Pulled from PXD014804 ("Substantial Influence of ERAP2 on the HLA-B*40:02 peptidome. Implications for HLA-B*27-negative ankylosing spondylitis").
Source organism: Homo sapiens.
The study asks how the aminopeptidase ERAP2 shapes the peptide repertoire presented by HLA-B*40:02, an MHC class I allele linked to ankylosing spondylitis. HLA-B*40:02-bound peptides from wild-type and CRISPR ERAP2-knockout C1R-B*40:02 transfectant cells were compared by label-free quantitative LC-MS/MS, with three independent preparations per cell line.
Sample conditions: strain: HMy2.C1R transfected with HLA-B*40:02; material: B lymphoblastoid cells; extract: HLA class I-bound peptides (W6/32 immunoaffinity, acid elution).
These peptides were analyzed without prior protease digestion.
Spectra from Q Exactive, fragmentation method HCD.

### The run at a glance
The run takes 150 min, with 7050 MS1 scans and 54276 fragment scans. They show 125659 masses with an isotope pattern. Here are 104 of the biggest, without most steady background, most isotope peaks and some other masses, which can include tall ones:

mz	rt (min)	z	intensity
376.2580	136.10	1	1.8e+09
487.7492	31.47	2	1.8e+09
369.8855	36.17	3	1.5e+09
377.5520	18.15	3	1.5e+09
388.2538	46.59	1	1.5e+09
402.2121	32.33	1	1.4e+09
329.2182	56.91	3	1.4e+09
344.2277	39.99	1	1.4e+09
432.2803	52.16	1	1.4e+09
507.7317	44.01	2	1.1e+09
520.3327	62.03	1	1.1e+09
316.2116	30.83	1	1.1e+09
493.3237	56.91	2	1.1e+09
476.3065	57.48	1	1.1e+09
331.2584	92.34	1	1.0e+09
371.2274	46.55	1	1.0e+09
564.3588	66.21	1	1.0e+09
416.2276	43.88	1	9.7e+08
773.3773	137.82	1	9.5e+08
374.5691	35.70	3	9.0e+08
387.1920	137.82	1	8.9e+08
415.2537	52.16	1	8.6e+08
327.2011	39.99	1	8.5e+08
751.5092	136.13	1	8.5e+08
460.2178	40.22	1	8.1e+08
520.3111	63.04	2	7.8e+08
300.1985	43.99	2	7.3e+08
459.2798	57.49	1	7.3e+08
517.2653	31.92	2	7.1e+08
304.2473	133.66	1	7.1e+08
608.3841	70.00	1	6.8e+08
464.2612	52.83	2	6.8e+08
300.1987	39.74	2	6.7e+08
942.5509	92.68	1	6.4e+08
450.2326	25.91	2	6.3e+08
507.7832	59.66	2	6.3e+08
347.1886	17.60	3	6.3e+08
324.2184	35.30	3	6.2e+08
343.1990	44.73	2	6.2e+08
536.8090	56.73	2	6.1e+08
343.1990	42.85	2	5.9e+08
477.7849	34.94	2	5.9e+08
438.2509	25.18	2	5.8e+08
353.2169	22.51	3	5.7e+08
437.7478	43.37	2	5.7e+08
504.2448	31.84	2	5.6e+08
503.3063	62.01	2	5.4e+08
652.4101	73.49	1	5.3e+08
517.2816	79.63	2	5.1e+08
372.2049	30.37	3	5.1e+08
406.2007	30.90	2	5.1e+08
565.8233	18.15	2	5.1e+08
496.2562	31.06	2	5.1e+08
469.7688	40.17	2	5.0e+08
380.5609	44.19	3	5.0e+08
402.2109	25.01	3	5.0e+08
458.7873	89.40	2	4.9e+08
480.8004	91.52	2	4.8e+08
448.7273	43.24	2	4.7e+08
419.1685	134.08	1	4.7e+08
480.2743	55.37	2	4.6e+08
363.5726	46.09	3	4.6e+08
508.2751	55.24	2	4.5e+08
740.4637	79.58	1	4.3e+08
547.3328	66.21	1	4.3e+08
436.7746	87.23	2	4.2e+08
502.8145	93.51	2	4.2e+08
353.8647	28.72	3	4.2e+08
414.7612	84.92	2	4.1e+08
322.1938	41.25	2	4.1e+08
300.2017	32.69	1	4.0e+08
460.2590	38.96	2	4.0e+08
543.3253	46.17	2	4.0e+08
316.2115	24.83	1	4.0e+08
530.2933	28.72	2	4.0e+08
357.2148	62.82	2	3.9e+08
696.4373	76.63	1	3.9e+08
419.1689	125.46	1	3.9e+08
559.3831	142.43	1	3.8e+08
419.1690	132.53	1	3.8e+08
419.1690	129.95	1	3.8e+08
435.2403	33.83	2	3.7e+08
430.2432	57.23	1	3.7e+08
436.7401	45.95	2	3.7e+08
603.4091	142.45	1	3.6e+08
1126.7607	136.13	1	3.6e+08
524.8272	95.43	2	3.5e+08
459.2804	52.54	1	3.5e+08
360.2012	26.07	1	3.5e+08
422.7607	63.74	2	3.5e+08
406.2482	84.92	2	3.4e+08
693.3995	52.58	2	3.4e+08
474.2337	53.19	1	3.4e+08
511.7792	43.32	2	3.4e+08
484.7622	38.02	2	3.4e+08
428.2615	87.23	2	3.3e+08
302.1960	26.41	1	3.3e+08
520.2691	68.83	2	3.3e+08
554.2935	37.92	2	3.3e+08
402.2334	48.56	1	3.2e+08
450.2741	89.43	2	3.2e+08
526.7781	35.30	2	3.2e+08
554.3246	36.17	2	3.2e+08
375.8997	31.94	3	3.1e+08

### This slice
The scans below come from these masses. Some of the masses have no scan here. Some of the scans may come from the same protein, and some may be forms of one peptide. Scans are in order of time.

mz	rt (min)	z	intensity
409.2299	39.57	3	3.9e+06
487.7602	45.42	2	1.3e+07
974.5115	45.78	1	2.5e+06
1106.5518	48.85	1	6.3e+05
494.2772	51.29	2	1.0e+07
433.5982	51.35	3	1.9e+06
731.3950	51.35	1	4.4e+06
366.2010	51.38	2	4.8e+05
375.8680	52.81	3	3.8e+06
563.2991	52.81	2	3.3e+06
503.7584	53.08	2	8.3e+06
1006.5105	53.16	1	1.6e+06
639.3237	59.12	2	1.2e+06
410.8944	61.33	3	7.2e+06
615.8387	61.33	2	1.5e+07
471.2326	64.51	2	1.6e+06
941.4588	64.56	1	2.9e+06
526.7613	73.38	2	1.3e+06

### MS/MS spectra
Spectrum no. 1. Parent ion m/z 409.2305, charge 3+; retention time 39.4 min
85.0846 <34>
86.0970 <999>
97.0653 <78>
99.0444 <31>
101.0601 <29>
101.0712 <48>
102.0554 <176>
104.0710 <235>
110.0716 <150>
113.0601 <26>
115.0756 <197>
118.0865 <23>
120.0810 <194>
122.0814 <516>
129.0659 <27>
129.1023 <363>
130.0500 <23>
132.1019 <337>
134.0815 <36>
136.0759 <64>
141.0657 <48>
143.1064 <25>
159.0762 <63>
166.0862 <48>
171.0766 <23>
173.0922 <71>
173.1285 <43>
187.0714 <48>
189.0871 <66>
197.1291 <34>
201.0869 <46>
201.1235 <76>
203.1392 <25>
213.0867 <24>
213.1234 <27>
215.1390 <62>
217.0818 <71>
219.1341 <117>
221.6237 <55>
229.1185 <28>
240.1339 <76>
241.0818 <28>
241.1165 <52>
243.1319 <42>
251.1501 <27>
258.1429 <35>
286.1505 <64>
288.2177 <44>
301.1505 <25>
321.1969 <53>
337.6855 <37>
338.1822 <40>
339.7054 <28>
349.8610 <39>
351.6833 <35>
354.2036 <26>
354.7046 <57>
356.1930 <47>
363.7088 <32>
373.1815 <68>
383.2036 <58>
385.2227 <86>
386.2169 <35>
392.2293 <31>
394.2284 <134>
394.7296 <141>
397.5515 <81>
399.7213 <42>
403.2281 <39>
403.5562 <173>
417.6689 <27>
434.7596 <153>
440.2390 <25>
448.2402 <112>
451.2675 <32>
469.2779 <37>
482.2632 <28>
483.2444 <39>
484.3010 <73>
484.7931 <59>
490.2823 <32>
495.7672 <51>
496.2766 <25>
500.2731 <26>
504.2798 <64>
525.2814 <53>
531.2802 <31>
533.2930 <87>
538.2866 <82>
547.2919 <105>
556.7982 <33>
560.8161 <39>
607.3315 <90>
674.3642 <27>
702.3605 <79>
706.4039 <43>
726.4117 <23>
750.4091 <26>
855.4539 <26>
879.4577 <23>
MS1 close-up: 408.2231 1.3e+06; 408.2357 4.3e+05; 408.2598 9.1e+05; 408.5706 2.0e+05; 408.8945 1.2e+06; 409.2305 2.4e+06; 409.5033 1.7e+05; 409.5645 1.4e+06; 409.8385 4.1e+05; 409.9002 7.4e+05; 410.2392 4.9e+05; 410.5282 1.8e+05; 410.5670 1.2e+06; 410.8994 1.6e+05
Fragment ions: {"y1": 132.1019, "y2": 219.1341, "y3": 356.1930, "y4": 469.2779, "y6": 726.4117, "y6^2": 363.7088, "y7": 855.4539, "b2": 258.1429, "b4": 500.2731, "b8^2": 504.2798, "y2-H2O": 201.1235, "y3-H2O": 338.1822, "y4-H2O": 451.2675, "y6-H2O^2": 354.7046, "b2-H2O": 240.1339, "b2-NH3": 241.1165, "b3-NH3": 354.2036, "b4-H2O": 482.2632, "b4-NH3": 483.2444, "b8-NH3^2": 495.7672, "p-H2O^3": 403.2281, "p-NH3^3": 403.5562, "Imm-L/I": 86.0970, "Imm-E": 102.0554, "Imm-H": 110.0716}
Interpretation: KELEEKIHSL 99%
Source protein: Centrosomal protein of 152 kDa (CEP152, O94986)

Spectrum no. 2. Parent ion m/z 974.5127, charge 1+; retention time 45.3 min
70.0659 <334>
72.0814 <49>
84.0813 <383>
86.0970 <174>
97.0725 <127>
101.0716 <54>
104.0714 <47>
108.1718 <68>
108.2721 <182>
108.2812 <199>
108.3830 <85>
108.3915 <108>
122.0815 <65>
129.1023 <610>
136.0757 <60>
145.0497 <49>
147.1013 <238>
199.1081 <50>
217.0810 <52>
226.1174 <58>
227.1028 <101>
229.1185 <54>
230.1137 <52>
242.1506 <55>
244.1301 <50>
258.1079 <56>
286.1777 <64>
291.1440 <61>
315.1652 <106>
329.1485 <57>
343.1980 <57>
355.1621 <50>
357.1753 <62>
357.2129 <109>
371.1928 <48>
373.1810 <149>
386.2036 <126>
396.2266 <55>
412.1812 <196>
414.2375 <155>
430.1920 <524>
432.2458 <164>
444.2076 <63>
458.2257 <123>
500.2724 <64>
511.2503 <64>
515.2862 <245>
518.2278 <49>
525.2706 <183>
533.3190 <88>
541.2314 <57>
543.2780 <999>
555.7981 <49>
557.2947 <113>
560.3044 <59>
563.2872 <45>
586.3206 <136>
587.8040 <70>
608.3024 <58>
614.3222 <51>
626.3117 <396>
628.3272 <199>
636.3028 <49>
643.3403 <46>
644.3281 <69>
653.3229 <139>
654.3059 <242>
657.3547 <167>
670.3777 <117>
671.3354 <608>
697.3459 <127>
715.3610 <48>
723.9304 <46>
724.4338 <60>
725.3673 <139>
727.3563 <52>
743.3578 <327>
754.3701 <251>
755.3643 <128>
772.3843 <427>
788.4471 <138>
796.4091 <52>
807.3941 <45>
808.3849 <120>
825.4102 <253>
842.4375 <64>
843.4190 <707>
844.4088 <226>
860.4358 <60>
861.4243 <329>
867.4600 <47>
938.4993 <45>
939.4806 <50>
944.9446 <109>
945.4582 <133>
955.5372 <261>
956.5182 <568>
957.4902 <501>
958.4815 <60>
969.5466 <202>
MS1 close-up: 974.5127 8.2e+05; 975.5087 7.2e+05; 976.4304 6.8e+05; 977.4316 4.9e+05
Fragment ions: {"y4": 432.2458, "y7": 788.4471, "b3": 315.1652, "b4": 430.1920, "b5": 543.2780, "b6": 671.3354, "b7": 772.3843, "b8": 843.4190, "y3-H2O": 286.1777, "y4-H2O": 414.2375, "b4-H2O": 412.1812, "b5-H2O": 525.2706, "b6-H2O": 653.3229, "b6-NH3": 654.3059, "b7-H2O": 754.3701, "b7-NH3": 755.3643, "b8-H2O": 825.4102, "a6": 643.3403, "p-NH3": 957.4902, "internal-DI": 229.1185, "internal-QT": 230.1137, "internal-IQ": 242.1506, "internal-KD": 244.1301, "internal-IQT": 343.1980, "internal-DIQ": 357.1753, "internal-KDI": 357.2129, "internal-DIQT": 458.2257, "Imm-K-NH3": 84.0813, "Imm-L/I": 86.0970, "Imm-Q": 101.0716}
Interpretation: GEKDIQTAL 99%
Source protein: Putative protein PLEKHA9 (PLEKHA8P1, O95397) (or a close relative)

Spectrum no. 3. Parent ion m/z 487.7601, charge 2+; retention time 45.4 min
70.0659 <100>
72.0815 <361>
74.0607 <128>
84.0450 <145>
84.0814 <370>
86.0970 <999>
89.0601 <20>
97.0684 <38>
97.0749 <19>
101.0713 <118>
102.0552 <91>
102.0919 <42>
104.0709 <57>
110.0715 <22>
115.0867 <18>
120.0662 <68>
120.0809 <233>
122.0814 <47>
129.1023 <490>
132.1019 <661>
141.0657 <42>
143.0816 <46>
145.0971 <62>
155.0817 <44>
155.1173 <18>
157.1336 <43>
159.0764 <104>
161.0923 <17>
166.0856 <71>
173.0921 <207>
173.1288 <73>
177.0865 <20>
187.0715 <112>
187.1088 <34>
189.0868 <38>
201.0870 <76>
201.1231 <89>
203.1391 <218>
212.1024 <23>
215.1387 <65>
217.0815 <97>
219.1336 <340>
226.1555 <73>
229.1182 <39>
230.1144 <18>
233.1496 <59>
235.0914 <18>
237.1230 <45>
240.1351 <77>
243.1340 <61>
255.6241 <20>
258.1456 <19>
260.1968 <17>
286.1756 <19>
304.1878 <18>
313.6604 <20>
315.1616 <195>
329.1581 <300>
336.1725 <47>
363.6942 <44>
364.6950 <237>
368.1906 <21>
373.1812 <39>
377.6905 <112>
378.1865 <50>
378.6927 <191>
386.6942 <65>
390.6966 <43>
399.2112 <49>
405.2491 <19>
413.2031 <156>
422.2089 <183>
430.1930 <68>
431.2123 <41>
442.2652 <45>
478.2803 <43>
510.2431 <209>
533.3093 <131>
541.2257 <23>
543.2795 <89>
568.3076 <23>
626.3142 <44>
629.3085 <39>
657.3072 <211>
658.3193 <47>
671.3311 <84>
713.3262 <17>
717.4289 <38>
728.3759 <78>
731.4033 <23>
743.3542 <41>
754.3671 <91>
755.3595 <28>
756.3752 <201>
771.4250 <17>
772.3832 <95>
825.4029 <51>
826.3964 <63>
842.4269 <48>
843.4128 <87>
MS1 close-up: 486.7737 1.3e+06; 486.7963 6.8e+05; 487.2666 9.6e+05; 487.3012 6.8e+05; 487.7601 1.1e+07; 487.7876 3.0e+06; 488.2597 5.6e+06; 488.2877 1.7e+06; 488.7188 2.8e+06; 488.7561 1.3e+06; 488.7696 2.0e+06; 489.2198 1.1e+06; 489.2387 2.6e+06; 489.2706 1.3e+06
The same neutral mass as scan 2, in a different charge state and at about the same time. Recurring here: scan 2's b3, b4, b5, b6, b7 and b8.
Fragment ions: {"y1": 132.1019, "y2": 203.1391, "y3": 304.1878, "b2": 187.0715, "b3": 315.1616, "b4": 430.1930, "b5": 543.2795, "b6": 671.3311, "b6^2": 336.1725, "b7": 772.3832, "b7^2": 386.6942, "b8": 843.4128, "b8^2": 422.2089, "y3-H2O": 286.1756, "y7-NH3": 771.4250, "b7-H2O": 754.3671, "b7-NH3": 755.3595, "b7-H2O^2": 377.6905, "b7-NH3^2": 378.1865, "b8-H2O": 825.4029, "b8-NH3": 826.3964, "b8-H2O^2": 413.2031, "a2": 159.0764, "Imm-T": 74.0607, "Imm-E-H2O": 84.0450, "Imm-K-NH3": 84.0814, "Imm-L/I": 86.0970, "Imm-Q": 101.0713, "Imm-E": 102.0552}
Interpretation: GEKDIQTAL 98%
Source protein: Putative protein PLEKHA9 (PLEKHA8P1, O95397) (or a close relative)
Likely co-fragmented peptide: SERHFVSL [z=2] - b2 217.0815, y2 219.1336, b3 373.1812, b4 510.2431, b5 657.3072, b6 756.3752

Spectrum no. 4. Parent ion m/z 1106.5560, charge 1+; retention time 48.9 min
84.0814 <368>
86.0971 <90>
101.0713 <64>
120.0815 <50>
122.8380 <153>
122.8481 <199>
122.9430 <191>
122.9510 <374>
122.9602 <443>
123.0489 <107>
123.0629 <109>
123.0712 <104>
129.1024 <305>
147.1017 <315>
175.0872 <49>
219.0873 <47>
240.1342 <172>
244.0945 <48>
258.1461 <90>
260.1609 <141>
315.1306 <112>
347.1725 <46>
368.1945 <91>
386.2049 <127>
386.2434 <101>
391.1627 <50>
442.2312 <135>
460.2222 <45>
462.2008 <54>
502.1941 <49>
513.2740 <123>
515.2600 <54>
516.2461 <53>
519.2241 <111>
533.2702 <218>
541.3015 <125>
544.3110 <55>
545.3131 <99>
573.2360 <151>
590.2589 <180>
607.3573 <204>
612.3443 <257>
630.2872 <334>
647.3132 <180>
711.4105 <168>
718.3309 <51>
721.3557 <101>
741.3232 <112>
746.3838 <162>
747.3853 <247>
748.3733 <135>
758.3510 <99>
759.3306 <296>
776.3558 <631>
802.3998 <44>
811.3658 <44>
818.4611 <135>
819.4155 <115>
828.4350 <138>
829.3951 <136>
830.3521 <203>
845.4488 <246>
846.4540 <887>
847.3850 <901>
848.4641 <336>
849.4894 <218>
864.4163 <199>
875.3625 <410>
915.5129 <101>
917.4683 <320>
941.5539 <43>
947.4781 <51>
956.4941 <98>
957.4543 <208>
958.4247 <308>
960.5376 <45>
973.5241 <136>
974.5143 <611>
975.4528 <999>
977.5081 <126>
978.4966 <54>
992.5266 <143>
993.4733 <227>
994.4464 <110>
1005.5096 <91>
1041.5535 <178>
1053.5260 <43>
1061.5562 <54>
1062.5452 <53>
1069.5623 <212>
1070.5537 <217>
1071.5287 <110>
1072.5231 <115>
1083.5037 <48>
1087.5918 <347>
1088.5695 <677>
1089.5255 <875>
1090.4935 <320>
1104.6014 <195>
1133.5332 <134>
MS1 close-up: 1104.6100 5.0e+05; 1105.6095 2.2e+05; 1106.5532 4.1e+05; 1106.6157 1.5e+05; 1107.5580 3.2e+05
Fragment ions: {"y2": 260.1609, "y6": 721.3557, "b2": 258.1461, "b3": 386.2049, "b4": 533.2702, "b5": 647.3132, "b6": 776.3558, "b7": 847.3850, "b8": 975.4528, "y4-H2O": 442.2312, "b4-H2O": 515.2600, "b4-NH3": 516.2461, "b5-NH3": 630.2872, "b6-H2O": 758.3510, "b6-NH3": 759.3306, "b7-H2O": 829.3951, "b8-H2O": 957.4543, "b8-NH3": 958.4247, "p-NH3": 1089.5255, "internal-NEA": 315.1306, "internal-FNE": 391.1627, "internal-FNEA": 462.2008, "Imm-K-NH3": 84.0814, "Imm-L/I": 86.0971, "Imm-Q": 101.0713, "Imm-F": 120.0815}
Interpretation: KEQFNEAQL 90%
Source protein: Nuclear factor erythroid 2-related factor 2 (NFE2L2, Q16236)

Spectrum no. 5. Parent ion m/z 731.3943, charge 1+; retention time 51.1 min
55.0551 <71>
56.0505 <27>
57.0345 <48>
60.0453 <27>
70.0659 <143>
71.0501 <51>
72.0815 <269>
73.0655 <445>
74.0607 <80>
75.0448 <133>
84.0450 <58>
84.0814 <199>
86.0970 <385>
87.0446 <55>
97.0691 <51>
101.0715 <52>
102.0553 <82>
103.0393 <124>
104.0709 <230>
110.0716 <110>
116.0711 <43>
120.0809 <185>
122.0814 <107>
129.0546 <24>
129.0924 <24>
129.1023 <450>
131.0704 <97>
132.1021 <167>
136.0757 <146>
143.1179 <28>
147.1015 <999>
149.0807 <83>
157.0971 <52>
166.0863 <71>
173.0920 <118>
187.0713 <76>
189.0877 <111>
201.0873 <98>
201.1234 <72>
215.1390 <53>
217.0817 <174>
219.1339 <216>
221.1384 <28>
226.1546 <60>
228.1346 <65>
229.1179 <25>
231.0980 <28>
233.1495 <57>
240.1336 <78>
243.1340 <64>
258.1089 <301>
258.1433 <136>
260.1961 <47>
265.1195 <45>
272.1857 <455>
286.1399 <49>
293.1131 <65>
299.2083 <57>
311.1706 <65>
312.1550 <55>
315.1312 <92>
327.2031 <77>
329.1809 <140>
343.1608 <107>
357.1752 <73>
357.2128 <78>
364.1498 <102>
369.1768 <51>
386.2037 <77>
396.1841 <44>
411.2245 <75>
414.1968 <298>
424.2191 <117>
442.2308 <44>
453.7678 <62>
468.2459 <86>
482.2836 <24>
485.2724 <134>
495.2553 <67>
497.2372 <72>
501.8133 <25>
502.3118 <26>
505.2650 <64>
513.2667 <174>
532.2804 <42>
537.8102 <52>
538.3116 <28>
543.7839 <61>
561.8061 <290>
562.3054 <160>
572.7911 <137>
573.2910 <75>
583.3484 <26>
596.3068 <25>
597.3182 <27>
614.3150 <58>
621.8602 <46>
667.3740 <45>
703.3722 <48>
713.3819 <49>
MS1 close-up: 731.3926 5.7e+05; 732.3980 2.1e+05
Fragment ions: {"y2": 219.1339, "b2": 187.0713, "b3": 258.1089, "b4": 357.1752, "b5": 414.1968, "b6": 513.2667, "b7": 614.3150, "y2-H2O": 201.1234, "y4-H2O": 357.2128, "b5-H2O": 396.1841, "b6-H2O": 495.2553, "b7-H2O": 596.3068, "a4": 329.1809, "a5": 386.2037, "a6": 485.2724, "p-H2O": 713.3819, "Imm-V": 72.0815, "Imm-T": 74.0607}
Interpretation: ADAVGVTV 95%
Source protein: Histone chaperone ASF1A (ASF1A, Q9Y294)

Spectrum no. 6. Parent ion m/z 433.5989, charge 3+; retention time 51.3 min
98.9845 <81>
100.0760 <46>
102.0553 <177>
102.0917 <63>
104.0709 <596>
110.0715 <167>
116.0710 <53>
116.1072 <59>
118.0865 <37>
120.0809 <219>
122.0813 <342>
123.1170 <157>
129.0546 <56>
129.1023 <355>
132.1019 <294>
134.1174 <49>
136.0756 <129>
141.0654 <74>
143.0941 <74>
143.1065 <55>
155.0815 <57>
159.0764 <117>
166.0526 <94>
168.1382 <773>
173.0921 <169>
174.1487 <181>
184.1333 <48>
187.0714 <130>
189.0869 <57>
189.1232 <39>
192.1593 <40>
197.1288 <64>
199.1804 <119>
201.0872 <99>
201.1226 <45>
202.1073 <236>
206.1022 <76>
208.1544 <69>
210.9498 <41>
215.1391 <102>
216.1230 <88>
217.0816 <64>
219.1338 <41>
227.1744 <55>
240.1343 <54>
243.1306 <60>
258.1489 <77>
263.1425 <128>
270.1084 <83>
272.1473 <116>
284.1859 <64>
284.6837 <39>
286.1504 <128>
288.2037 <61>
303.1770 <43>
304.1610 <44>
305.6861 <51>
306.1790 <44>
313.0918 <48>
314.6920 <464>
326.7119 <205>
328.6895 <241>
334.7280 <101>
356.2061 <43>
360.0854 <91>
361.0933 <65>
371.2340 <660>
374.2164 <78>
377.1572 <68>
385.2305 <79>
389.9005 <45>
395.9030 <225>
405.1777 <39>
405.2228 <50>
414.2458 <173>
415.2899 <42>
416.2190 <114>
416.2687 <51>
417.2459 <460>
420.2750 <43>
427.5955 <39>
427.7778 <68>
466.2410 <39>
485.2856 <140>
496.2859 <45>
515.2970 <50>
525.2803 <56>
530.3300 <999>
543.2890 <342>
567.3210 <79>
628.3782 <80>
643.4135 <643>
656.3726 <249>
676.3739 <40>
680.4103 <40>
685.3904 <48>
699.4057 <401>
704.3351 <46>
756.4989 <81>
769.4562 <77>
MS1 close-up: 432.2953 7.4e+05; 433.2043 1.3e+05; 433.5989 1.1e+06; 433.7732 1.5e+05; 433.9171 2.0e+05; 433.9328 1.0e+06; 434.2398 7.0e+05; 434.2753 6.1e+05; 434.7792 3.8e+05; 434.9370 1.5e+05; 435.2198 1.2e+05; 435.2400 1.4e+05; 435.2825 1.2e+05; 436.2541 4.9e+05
Fragment ions: {"y1": 132.1019, "y2": 288.2037, "y3": 417.2459, "y4": 530.3300, "y5": 643.4135, "y6": 756.4989, "b2": 286.1504, "b3": 414.2458, "b4": 543.2890, "b4^2": 272.1473, "b5": 656.3726, "b5^2": 328.6895, "b6": 769.4562, "b6^2": 385.2305, "b4-H2O": 525.2803, "b4-H2O^2": 263.1425, "a4": 515.2970, "a5": 628.3782, "p-H2O^3": 427.5955, "Imm-E": 102.0553}
Interpretation: REKEILIERI 99%
Source protein: Unconventional myosin-IXb (MYO9B, Q13459)

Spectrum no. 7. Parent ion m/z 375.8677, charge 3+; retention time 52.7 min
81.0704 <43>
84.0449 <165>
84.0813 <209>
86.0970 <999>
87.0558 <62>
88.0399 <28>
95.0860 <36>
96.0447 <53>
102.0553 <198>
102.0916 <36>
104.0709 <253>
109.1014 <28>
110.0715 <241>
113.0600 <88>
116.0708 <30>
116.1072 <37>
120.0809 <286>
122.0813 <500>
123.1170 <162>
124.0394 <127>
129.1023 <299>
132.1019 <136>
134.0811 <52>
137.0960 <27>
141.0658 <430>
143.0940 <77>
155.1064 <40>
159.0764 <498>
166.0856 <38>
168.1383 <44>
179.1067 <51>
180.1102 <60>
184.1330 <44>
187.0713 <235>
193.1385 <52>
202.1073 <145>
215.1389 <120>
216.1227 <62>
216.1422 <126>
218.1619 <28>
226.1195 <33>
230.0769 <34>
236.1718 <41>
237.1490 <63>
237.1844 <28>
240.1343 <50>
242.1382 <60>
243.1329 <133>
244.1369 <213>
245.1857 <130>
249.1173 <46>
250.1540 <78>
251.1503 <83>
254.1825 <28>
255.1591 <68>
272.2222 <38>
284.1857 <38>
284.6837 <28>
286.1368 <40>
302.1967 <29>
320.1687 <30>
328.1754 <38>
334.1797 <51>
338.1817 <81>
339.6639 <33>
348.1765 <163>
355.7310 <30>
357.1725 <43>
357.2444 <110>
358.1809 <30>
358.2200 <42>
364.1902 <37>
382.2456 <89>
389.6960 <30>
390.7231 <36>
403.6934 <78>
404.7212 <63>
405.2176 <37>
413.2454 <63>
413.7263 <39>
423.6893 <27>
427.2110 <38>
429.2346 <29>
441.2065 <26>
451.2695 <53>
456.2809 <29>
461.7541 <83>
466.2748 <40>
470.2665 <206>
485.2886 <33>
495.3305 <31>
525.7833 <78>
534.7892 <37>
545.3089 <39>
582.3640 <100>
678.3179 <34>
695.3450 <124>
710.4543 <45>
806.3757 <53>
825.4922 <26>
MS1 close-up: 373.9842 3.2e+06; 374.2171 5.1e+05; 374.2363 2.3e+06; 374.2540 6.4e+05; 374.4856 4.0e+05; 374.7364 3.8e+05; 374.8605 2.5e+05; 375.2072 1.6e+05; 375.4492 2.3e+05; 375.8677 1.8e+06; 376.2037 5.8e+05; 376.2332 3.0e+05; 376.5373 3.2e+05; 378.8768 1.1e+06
Fragment ions: {"y1": 132.1019, "y2": 245.1857, "y3": 382.2456, "y4": 495.3305, "y5": 582.3640, "y6": 710.4543, "y6^2": 355.7310, "y7": 825.4922, "y7^2": 413.2454, "y8^2": 470.2665, "y9^2": 534.7892, "b2": 187.0713, "b8^2": 441.2065, "y8-NH3^2": 461.7541, "y9-H2O^2": 525.7833, "a2": 159.0764, "internal-SLH": 338.1817, "internal-SLHL": 451.2695, "internal-KSLH": 466.2748, "Imm-E-H2O": 84.0449, "Imm-K-NH3": 84.0813, "Imm-L/I": 86.0970, "Imm-N": 87.0558, "Imm-D": 88.0399, "Imm-E": 102.0553, "Imm-H": 110.0715}
Interpretation: GENDKSLHLL 99%
Source protein: Nuclear factor erythroid 2-related factor 2 (NFE2L2, Q16236)

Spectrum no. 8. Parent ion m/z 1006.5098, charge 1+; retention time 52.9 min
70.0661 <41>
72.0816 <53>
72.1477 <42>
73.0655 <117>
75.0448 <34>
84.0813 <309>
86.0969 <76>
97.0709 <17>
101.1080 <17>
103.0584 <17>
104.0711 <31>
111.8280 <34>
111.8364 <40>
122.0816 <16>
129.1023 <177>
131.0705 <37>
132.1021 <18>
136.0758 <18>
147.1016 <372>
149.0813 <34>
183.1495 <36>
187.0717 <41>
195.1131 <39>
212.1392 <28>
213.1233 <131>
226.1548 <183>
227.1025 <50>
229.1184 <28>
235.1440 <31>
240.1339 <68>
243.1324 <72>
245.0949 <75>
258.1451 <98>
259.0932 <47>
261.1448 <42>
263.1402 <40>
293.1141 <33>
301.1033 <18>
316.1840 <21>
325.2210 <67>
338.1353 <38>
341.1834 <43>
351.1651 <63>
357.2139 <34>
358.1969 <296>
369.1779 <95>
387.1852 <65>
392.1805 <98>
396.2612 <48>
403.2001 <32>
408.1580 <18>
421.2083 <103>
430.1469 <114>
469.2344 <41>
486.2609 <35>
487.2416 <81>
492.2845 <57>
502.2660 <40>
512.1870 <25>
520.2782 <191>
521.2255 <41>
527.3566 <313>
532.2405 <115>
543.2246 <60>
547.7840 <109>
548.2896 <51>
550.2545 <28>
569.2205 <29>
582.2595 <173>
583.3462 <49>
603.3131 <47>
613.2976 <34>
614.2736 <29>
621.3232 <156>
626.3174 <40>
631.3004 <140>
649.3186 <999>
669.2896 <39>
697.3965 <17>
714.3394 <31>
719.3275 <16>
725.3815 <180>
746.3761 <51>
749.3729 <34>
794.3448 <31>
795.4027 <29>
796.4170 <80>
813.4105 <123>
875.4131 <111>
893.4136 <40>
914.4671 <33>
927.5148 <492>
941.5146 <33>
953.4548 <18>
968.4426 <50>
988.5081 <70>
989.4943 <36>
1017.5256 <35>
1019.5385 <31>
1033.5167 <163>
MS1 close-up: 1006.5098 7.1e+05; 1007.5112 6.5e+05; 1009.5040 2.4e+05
Fragment ions: {"y1": 132.1021, "y2": 261.1448, "y3": 358.1969, "y4": 487.2416, "y6": 749.3729, "b2": 258.1451, "b3": 421.2083, "b4": 520.2782, "b5": 649.3186, "b6": 746.3761, "b7": 875.4131, "y2-H2O": 243.1324, "y4-H2O": 469.2344, "b4-H2O": 502.2660, "b5-H2O": 631.3004, "a1": 101.1080, "a4": 492.2845, "a5": 621.3232, "p-H2O": 988.5081, "p-NH3": 989.4943, "internal-EYV": 392.1805, "internal-EYVE": 521.2255, "Imm-P": 70.0661, "Imm-V": 72.0816, "Imm-K-NH3": 84.0813, "Imm-L/I": 86.0969, "Imm-Y": 136.0758}
Interpretation: KEYVEPEL 99%
Source protein: Transcription elongation factor SPT6 (SUPT6H, Q7KZ85)

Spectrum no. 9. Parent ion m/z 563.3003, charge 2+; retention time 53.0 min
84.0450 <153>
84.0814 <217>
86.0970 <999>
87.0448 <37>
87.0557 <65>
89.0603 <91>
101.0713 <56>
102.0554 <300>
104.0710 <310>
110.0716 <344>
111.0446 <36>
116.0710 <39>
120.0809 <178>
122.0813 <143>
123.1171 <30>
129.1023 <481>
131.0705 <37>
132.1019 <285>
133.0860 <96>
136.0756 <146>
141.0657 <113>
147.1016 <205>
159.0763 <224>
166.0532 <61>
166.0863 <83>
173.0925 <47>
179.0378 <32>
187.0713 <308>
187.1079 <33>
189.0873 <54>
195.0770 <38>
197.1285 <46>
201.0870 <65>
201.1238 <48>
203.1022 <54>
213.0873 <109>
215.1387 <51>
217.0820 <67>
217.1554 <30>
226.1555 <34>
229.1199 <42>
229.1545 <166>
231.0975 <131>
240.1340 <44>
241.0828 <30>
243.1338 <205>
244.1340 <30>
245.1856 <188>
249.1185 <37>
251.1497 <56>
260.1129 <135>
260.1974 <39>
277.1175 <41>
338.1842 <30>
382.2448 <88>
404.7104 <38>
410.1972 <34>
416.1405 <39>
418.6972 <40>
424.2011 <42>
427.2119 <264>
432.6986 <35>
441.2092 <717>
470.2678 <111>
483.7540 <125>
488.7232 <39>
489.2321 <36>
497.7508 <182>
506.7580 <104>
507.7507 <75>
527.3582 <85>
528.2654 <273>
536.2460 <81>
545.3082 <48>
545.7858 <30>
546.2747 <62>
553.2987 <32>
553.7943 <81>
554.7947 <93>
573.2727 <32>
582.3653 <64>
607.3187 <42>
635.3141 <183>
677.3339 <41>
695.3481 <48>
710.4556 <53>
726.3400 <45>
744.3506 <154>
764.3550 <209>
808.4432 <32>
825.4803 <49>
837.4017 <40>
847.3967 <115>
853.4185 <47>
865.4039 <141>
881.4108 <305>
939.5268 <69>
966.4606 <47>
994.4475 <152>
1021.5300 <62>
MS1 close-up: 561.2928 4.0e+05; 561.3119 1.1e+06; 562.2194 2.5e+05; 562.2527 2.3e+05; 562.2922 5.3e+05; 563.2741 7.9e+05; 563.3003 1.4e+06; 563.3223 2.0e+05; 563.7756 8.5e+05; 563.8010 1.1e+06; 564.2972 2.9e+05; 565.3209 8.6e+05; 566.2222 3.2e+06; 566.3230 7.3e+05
The same neutral mass as scan 7, at another charge and at about the same time. Shared peaks include scan 7's b8^2, y1, y2, y3, y5, y6, y7 and y8^2.
Fragment ions: {"y1": 132.1019, "y2": 245.1856, "y3": 382.2448, "y5": 582.3653, "y6": 710.4556, "y7": 825.4803, "y8": 939.5268, "y8^2": 470.2678, "b2": 187.0713, "b4": 416.1405, "b7": 744.3506, "b8": 881.4108, "b8^2": 441.2092, "b9^2": 497.7508, "b7-H2O": 726.3400, "b8-NH3^2": 432.6986, "a2": 159.0763, "a8": 853.4185, "internal-SLH": 338.1842, "Imm-E-H2O": 84.0450, "Imm-K-NH3": 84.0814, "Imm-L/I": 86.0970, "Imm-N": 87.0557, "Imm-E": 102.0554, "Imm-H": 110.0716}
Interpretation: GENDKSLHLL 99%
Source protein: Nuclear factor erythroid 2-related factor 2 (NFE2L2, Q16236)

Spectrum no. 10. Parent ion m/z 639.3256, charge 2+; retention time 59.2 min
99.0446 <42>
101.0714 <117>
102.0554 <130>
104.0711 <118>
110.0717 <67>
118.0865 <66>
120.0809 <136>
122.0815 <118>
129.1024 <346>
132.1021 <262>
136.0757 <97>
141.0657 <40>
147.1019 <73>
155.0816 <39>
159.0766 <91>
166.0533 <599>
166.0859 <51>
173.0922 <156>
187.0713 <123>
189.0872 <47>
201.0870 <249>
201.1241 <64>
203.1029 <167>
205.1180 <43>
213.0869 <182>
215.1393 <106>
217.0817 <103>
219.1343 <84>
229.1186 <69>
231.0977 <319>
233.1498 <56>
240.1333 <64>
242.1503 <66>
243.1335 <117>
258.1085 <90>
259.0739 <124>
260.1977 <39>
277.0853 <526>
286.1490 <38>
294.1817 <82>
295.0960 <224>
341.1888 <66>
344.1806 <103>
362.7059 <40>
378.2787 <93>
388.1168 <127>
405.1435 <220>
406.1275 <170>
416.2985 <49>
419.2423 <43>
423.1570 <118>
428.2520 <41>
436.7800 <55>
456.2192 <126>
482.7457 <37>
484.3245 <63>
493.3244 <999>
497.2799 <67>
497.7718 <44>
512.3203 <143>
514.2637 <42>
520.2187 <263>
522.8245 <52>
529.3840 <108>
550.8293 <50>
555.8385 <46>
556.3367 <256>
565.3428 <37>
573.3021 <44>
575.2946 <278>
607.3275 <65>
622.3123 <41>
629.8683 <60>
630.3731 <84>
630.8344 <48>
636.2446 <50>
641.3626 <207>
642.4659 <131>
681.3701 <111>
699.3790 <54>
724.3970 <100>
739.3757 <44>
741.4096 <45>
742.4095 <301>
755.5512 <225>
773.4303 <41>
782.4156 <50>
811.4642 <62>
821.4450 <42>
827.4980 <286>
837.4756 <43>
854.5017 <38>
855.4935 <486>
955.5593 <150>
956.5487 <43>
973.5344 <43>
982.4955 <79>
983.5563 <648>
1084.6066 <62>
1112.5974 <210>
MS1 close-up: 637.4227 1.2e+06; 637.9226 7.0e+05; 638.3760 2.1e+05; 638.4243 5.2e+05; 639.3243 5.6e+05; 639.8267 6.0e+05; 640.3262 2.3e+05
Fragment ions: {"y1": 166.0533, "y2": 295.0960, "y3": 423.1570, "b2": 286.1490, "b4": 512.3203, "b5": 641.3626, "b6": 742.4095, "b7": 855.4935, "b7^2": 428.2520, "b8": 983.5563, "b9": 1112.5974, "y2-CH4SO": 231.0977, "y2-H2O": 277.0853, "y3-H2O": 405.1435, "y3-NH3": 406.1275, "b6-H2O": 724.3970, "b6-H2O^2": 362.7059, "b7-H2O^2": 419.2423, "a4": 484.3245, "a7": 827.4980, "a8": 955.5593, "a9": 1084.6066, "p-CH4SO^2": 607.3275, "internal-IET": 344.1806, "Imm-Q": 101.0714, "Imm-E": 102.0554}
Interpretation: RELIETIQEM(+15.99) 99%
Source protein: Uncharacterized protein C20orf96 (C20orf96, Q9NUD7)

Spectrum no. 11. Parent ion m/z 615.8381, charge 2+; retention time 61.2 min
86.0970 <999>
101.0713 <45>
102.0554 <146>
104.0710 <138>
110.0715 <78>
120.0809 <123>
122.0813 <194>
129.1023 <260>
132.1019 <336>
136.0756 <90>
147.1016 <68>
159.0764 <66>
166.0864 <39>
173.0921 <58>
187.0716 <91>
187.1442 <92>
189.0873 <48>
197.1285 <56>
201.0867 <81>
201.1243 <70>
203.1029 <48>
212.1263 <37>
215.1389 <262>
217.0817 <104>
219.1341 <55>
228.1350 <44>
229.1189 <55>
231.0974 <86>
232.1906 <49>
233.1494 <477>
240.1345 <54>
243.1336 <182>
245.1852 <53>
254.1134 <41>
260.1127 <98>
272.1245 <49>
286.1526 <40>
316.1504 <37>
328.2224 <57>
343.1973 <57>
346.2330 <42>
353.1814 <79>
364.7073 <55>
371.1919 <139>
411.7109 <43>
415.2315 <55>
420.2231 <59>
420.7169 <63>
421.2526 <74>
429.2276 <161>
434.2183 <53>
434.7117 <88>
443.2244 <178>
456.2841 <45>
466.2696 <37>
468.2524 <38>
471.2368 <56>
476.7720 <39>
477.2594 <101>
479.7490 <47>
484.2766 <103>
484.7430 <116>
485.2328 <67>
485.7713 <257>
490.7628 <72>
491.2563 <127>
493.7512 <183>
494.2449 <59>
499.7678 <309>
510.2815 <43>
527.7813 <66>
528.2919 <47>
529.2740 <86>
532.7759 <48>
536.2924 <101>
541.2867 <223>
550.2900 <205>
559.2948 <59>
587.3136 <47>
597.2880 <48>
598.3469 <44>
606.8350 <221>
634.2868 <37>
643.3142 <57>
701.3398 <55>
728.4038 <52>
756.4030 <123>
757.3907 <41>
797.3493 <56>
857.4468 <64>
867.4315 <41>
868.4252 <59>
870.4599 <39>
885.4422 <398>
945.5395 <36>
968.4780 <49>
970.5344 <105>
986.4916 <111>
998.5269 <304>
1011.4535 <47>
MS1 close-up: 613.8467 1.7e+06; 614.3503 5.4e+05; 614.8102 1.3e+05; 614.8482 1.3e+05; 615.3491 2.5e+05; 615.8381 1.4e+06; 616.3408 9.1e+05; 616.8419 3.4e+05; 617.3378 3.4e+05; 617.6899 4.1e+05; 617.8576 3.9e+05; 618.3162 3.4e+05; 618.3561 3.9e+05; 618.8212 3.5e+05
Fragment ions: {"y1": 132.1019, "y2": 233.1494, "y3": 346.2330, "b2": 286.1526, "b4": 529.2740, "b5": 643.3142, "b6": 756.4030, "b7": 885.4422, "b7^2": 443.2244, "b8": 998.5269, "b8^2": 499.7678, "b9^2": 550.2900, "y2-H2O": 215.1389, "y3-H2O": 328.2224, "b7-H2O": 867.4315, "b7-NH3": 868.4252, "b7-H2O^2": 434.2183, "b7-NH3^2": 434.7117, "b8-H2O^2": 490.7628, "b8-NH3^2": 491.2563, "b9-H2O^2": 541.2867, "a6": 728.4038, "a7": 857.4468, "a8": 970.5344, "p-H2O^2": 606.8350, "internal-NL": 228.1350, "internal-LE": 243.1336, "Imm-L/I": 86.0970, "Imm-E": 102.0554}
Interpretation: REKDNLELTL 99%
Source protein: Centrosomal protein of 152 kDa (CEP152, O94986)

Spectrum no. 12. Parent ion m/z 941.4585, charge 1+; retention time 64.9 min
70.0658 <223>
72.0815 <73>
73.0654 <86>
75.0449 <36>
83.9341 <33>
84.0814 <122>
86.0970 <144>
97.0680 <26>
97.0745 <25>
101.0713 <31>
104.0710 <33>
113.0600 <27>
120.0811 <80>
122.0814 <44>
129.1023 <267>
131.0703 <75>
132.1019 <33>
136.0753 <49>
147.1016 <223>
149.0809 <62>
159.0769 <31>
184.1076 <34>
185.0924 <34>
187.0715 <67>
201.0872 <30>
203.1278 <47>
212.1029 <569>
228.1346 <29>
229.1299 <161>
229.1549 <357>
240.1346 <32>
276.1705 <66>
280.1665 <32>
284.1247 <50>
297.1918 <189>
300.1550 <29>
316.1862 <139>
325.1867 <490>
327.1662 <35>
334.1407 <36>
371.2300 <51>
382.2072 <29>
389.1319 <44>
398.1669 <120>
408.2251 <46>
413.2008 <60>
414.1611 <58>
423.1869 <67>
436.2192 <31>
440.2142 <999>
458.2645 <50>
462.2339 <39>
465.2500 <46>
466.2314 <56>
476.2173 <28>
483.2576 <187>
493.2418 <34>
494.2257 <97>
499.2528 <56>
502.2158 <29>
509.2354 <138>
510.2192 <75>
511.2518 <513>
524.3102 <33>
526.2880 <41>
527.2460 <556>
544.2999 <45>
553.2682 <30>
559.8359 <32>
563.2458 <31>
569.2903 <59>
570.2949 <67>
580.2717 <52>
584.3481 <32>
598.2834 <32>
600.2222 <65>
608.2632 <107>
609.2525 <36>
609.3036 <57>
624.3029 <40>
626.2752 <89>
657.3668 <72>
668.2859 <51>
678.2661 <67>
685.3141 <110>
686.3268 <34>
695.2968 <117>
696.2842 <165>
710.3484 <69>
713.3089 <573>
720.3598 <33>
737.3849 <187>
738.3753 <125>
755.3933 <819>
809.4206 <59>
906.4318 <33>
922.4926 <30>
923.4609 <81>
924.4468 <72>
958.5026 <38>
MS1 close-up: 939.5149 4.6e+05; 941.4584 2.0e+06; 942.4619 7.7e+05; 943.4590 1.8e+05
Fragment ions: {"y1": 132.1019, "y2": 229.1549, "y3": 316.1862, "y5": 544.2999, "y7": 755.3933, "b2": 187.0715, "b3": 284.1247, "b4": 398.1669, "b5": 511.2518, "b6": 626.2752, "b7": 713.3089, "y4-H2O": 413.2008, "y5-H2O": 526.2880, "y7-H2O": 737.3849, "b5-H2O": 493.2418, "b5-NH3": 494.2257, "b6-H2O": 608.2632, "b6-NH3": 609.2525, "b7-H2O": 695.2968, "b7-NH3": 696.2842, "a2": 159.0769, "a5": 483.2576, "a6": 598.2834, "a7": 685.3141, "internal-PNI": 325.1867, "internal-PNID": 440.2142, "internal-PNIDS": 527.2460, "internal-PNIDSP": 624.3029, "Imm-P": 70.0658, "Imm-L/I": 86.0970}
Interpretation: GEPNIDSPL 99%
Source protein: Ubiquitin-conjugating enzyme E2 C (UBE2C, O00762)

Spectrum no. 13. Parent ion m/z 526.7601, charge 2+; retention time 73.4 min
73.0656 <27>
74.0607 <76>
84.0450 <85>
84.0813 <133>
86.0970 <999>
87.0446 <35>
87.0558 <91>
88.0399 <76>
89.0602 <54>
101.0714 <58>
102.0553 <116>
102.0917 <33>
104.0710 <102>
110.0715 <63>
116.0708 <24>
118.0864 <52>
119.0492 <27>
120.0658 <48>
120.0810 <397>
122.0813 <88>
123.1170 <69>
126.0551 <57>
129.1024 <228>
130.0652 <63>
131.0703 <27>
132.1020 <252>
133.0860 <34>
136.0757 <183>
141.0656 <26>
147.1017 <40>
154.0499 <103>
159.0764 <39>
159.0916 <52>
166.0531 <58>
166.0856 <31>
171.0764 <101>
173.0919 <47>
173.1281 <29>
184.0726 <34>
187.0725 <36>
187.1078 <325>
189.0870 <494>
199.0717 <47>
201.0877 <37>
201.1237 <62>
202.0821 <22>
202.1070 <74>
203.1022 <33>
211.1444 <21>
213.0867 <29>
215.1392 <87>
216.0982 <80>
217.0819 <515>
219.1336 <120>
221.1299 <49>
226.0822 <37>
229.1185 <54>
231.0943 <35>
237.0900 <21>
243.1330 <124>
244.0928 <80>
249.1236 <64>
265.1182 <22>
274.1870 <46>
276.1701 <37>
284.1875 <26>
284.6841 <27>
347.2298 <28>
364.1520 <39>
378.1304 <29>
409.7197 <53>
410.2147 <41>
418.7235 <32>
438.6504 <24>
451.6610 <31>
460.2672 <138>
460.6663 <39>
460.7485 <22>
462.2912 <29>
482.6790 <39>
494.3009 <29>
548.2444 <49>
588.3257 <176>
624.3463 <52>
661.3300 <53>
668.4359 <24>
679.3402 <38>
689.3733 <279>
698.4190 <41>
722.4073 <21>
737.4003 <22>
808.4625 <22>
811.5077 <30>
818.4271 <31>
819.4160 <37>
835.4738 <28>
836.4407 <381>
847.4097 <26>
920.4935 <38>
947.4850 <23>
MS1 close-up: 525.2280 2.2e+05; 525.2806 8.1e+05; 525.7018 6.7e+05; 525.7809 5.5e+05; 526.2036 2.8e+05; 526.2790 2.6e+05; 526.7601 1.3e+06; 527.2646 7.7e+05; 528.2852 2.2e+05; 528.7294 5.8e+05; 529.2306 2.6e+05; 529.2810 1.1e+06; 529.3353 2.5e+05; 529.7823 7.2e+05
Fragment ions: {"y1": 118.0864, "y2": 274.1870, "y3": 460.2672, "y4": 588.3257, "y5": 689.3733, "y6": 836.4407, "y6^2": 418.7235, "b2": 217.0819, "b3": 364.1520, "y6-H2O": 818.4271, "y6-NH3": 819.4160, "y6-H2O^2": 409.7197, "y6-NH3^2": 410.2147, "b2-H2O": 199.0717, "a2": 189.0870, "Imm-T": 74.0607, "Imm-E-H2O": 84.0450, "Imm-Q": 101.0714, "Imm-E": 102.0553, "Imm-F": 120.0810, "Imm-W": 159.0916}
Interpretation: SEFTQWRV 99%
Source protein: Leucine-rich repeat and WD repeat-containing protein 1 (LRWD1, Q9UFC0)

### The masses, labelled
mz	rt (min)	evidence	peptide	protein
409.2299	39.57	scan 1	KELEEKIHSL	CEP152
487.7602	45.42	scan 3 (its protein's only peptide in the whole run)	GEKDIQTAL	PLEKHA8P1 (or a close relative) (rests on one peptide)
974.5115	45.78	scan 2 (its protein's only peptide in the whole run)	GEKDIQTAL	PLEKHA8P1 (or a close relative) (rests on one peptide)
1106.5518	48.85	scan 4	KEQFNEAQL	NFE2L2
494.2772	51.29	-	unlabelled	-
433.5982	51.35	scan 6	REKEILIERI	MYO9B
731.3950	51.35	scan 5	ADAVGVTV	ASF1A
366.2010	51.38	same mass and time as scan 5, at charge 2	ADAVGVTV	ASF1A
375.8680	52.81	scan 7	GENDKSLHLL	NFE2L2
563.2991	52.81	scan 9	GENDKSLHLL	NFE2L2
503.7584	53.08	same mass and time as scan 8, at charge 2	KEYVEPEL	SUPT6H
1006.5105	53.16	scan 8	KEYVEPEL	SUPT6H
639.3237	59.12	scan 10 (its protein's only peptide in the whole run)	RELIETIQEM(+15.99)	C20orf96 (rests on one peptide)
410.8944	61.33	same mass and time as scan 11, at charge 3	REKDNLELTL	CEP152
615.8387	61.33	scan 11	REKDNLELTL	CEP152
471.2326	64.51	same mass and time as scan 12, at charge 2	GEPNIDSPL	UBE2C
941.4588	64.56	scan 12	GEPNIDSPL	UBE2C
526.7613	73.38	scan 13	SEFTQWRV	LRWD1

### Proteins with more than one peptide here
- Scans 1 and 11: 2 peptides of Centrosomal protein of 152 kDa (CEP152, O94986). These scans cover residues 738-747 and 925-934 of its 1710 residues.
- Scans 4, 7 and 9: 2 peptides of Nuclear factor erythroid 2-related factor 2 (NFE2L2, Q16236). These scans cover residues 487-495 and 544-553 of its 605 residues.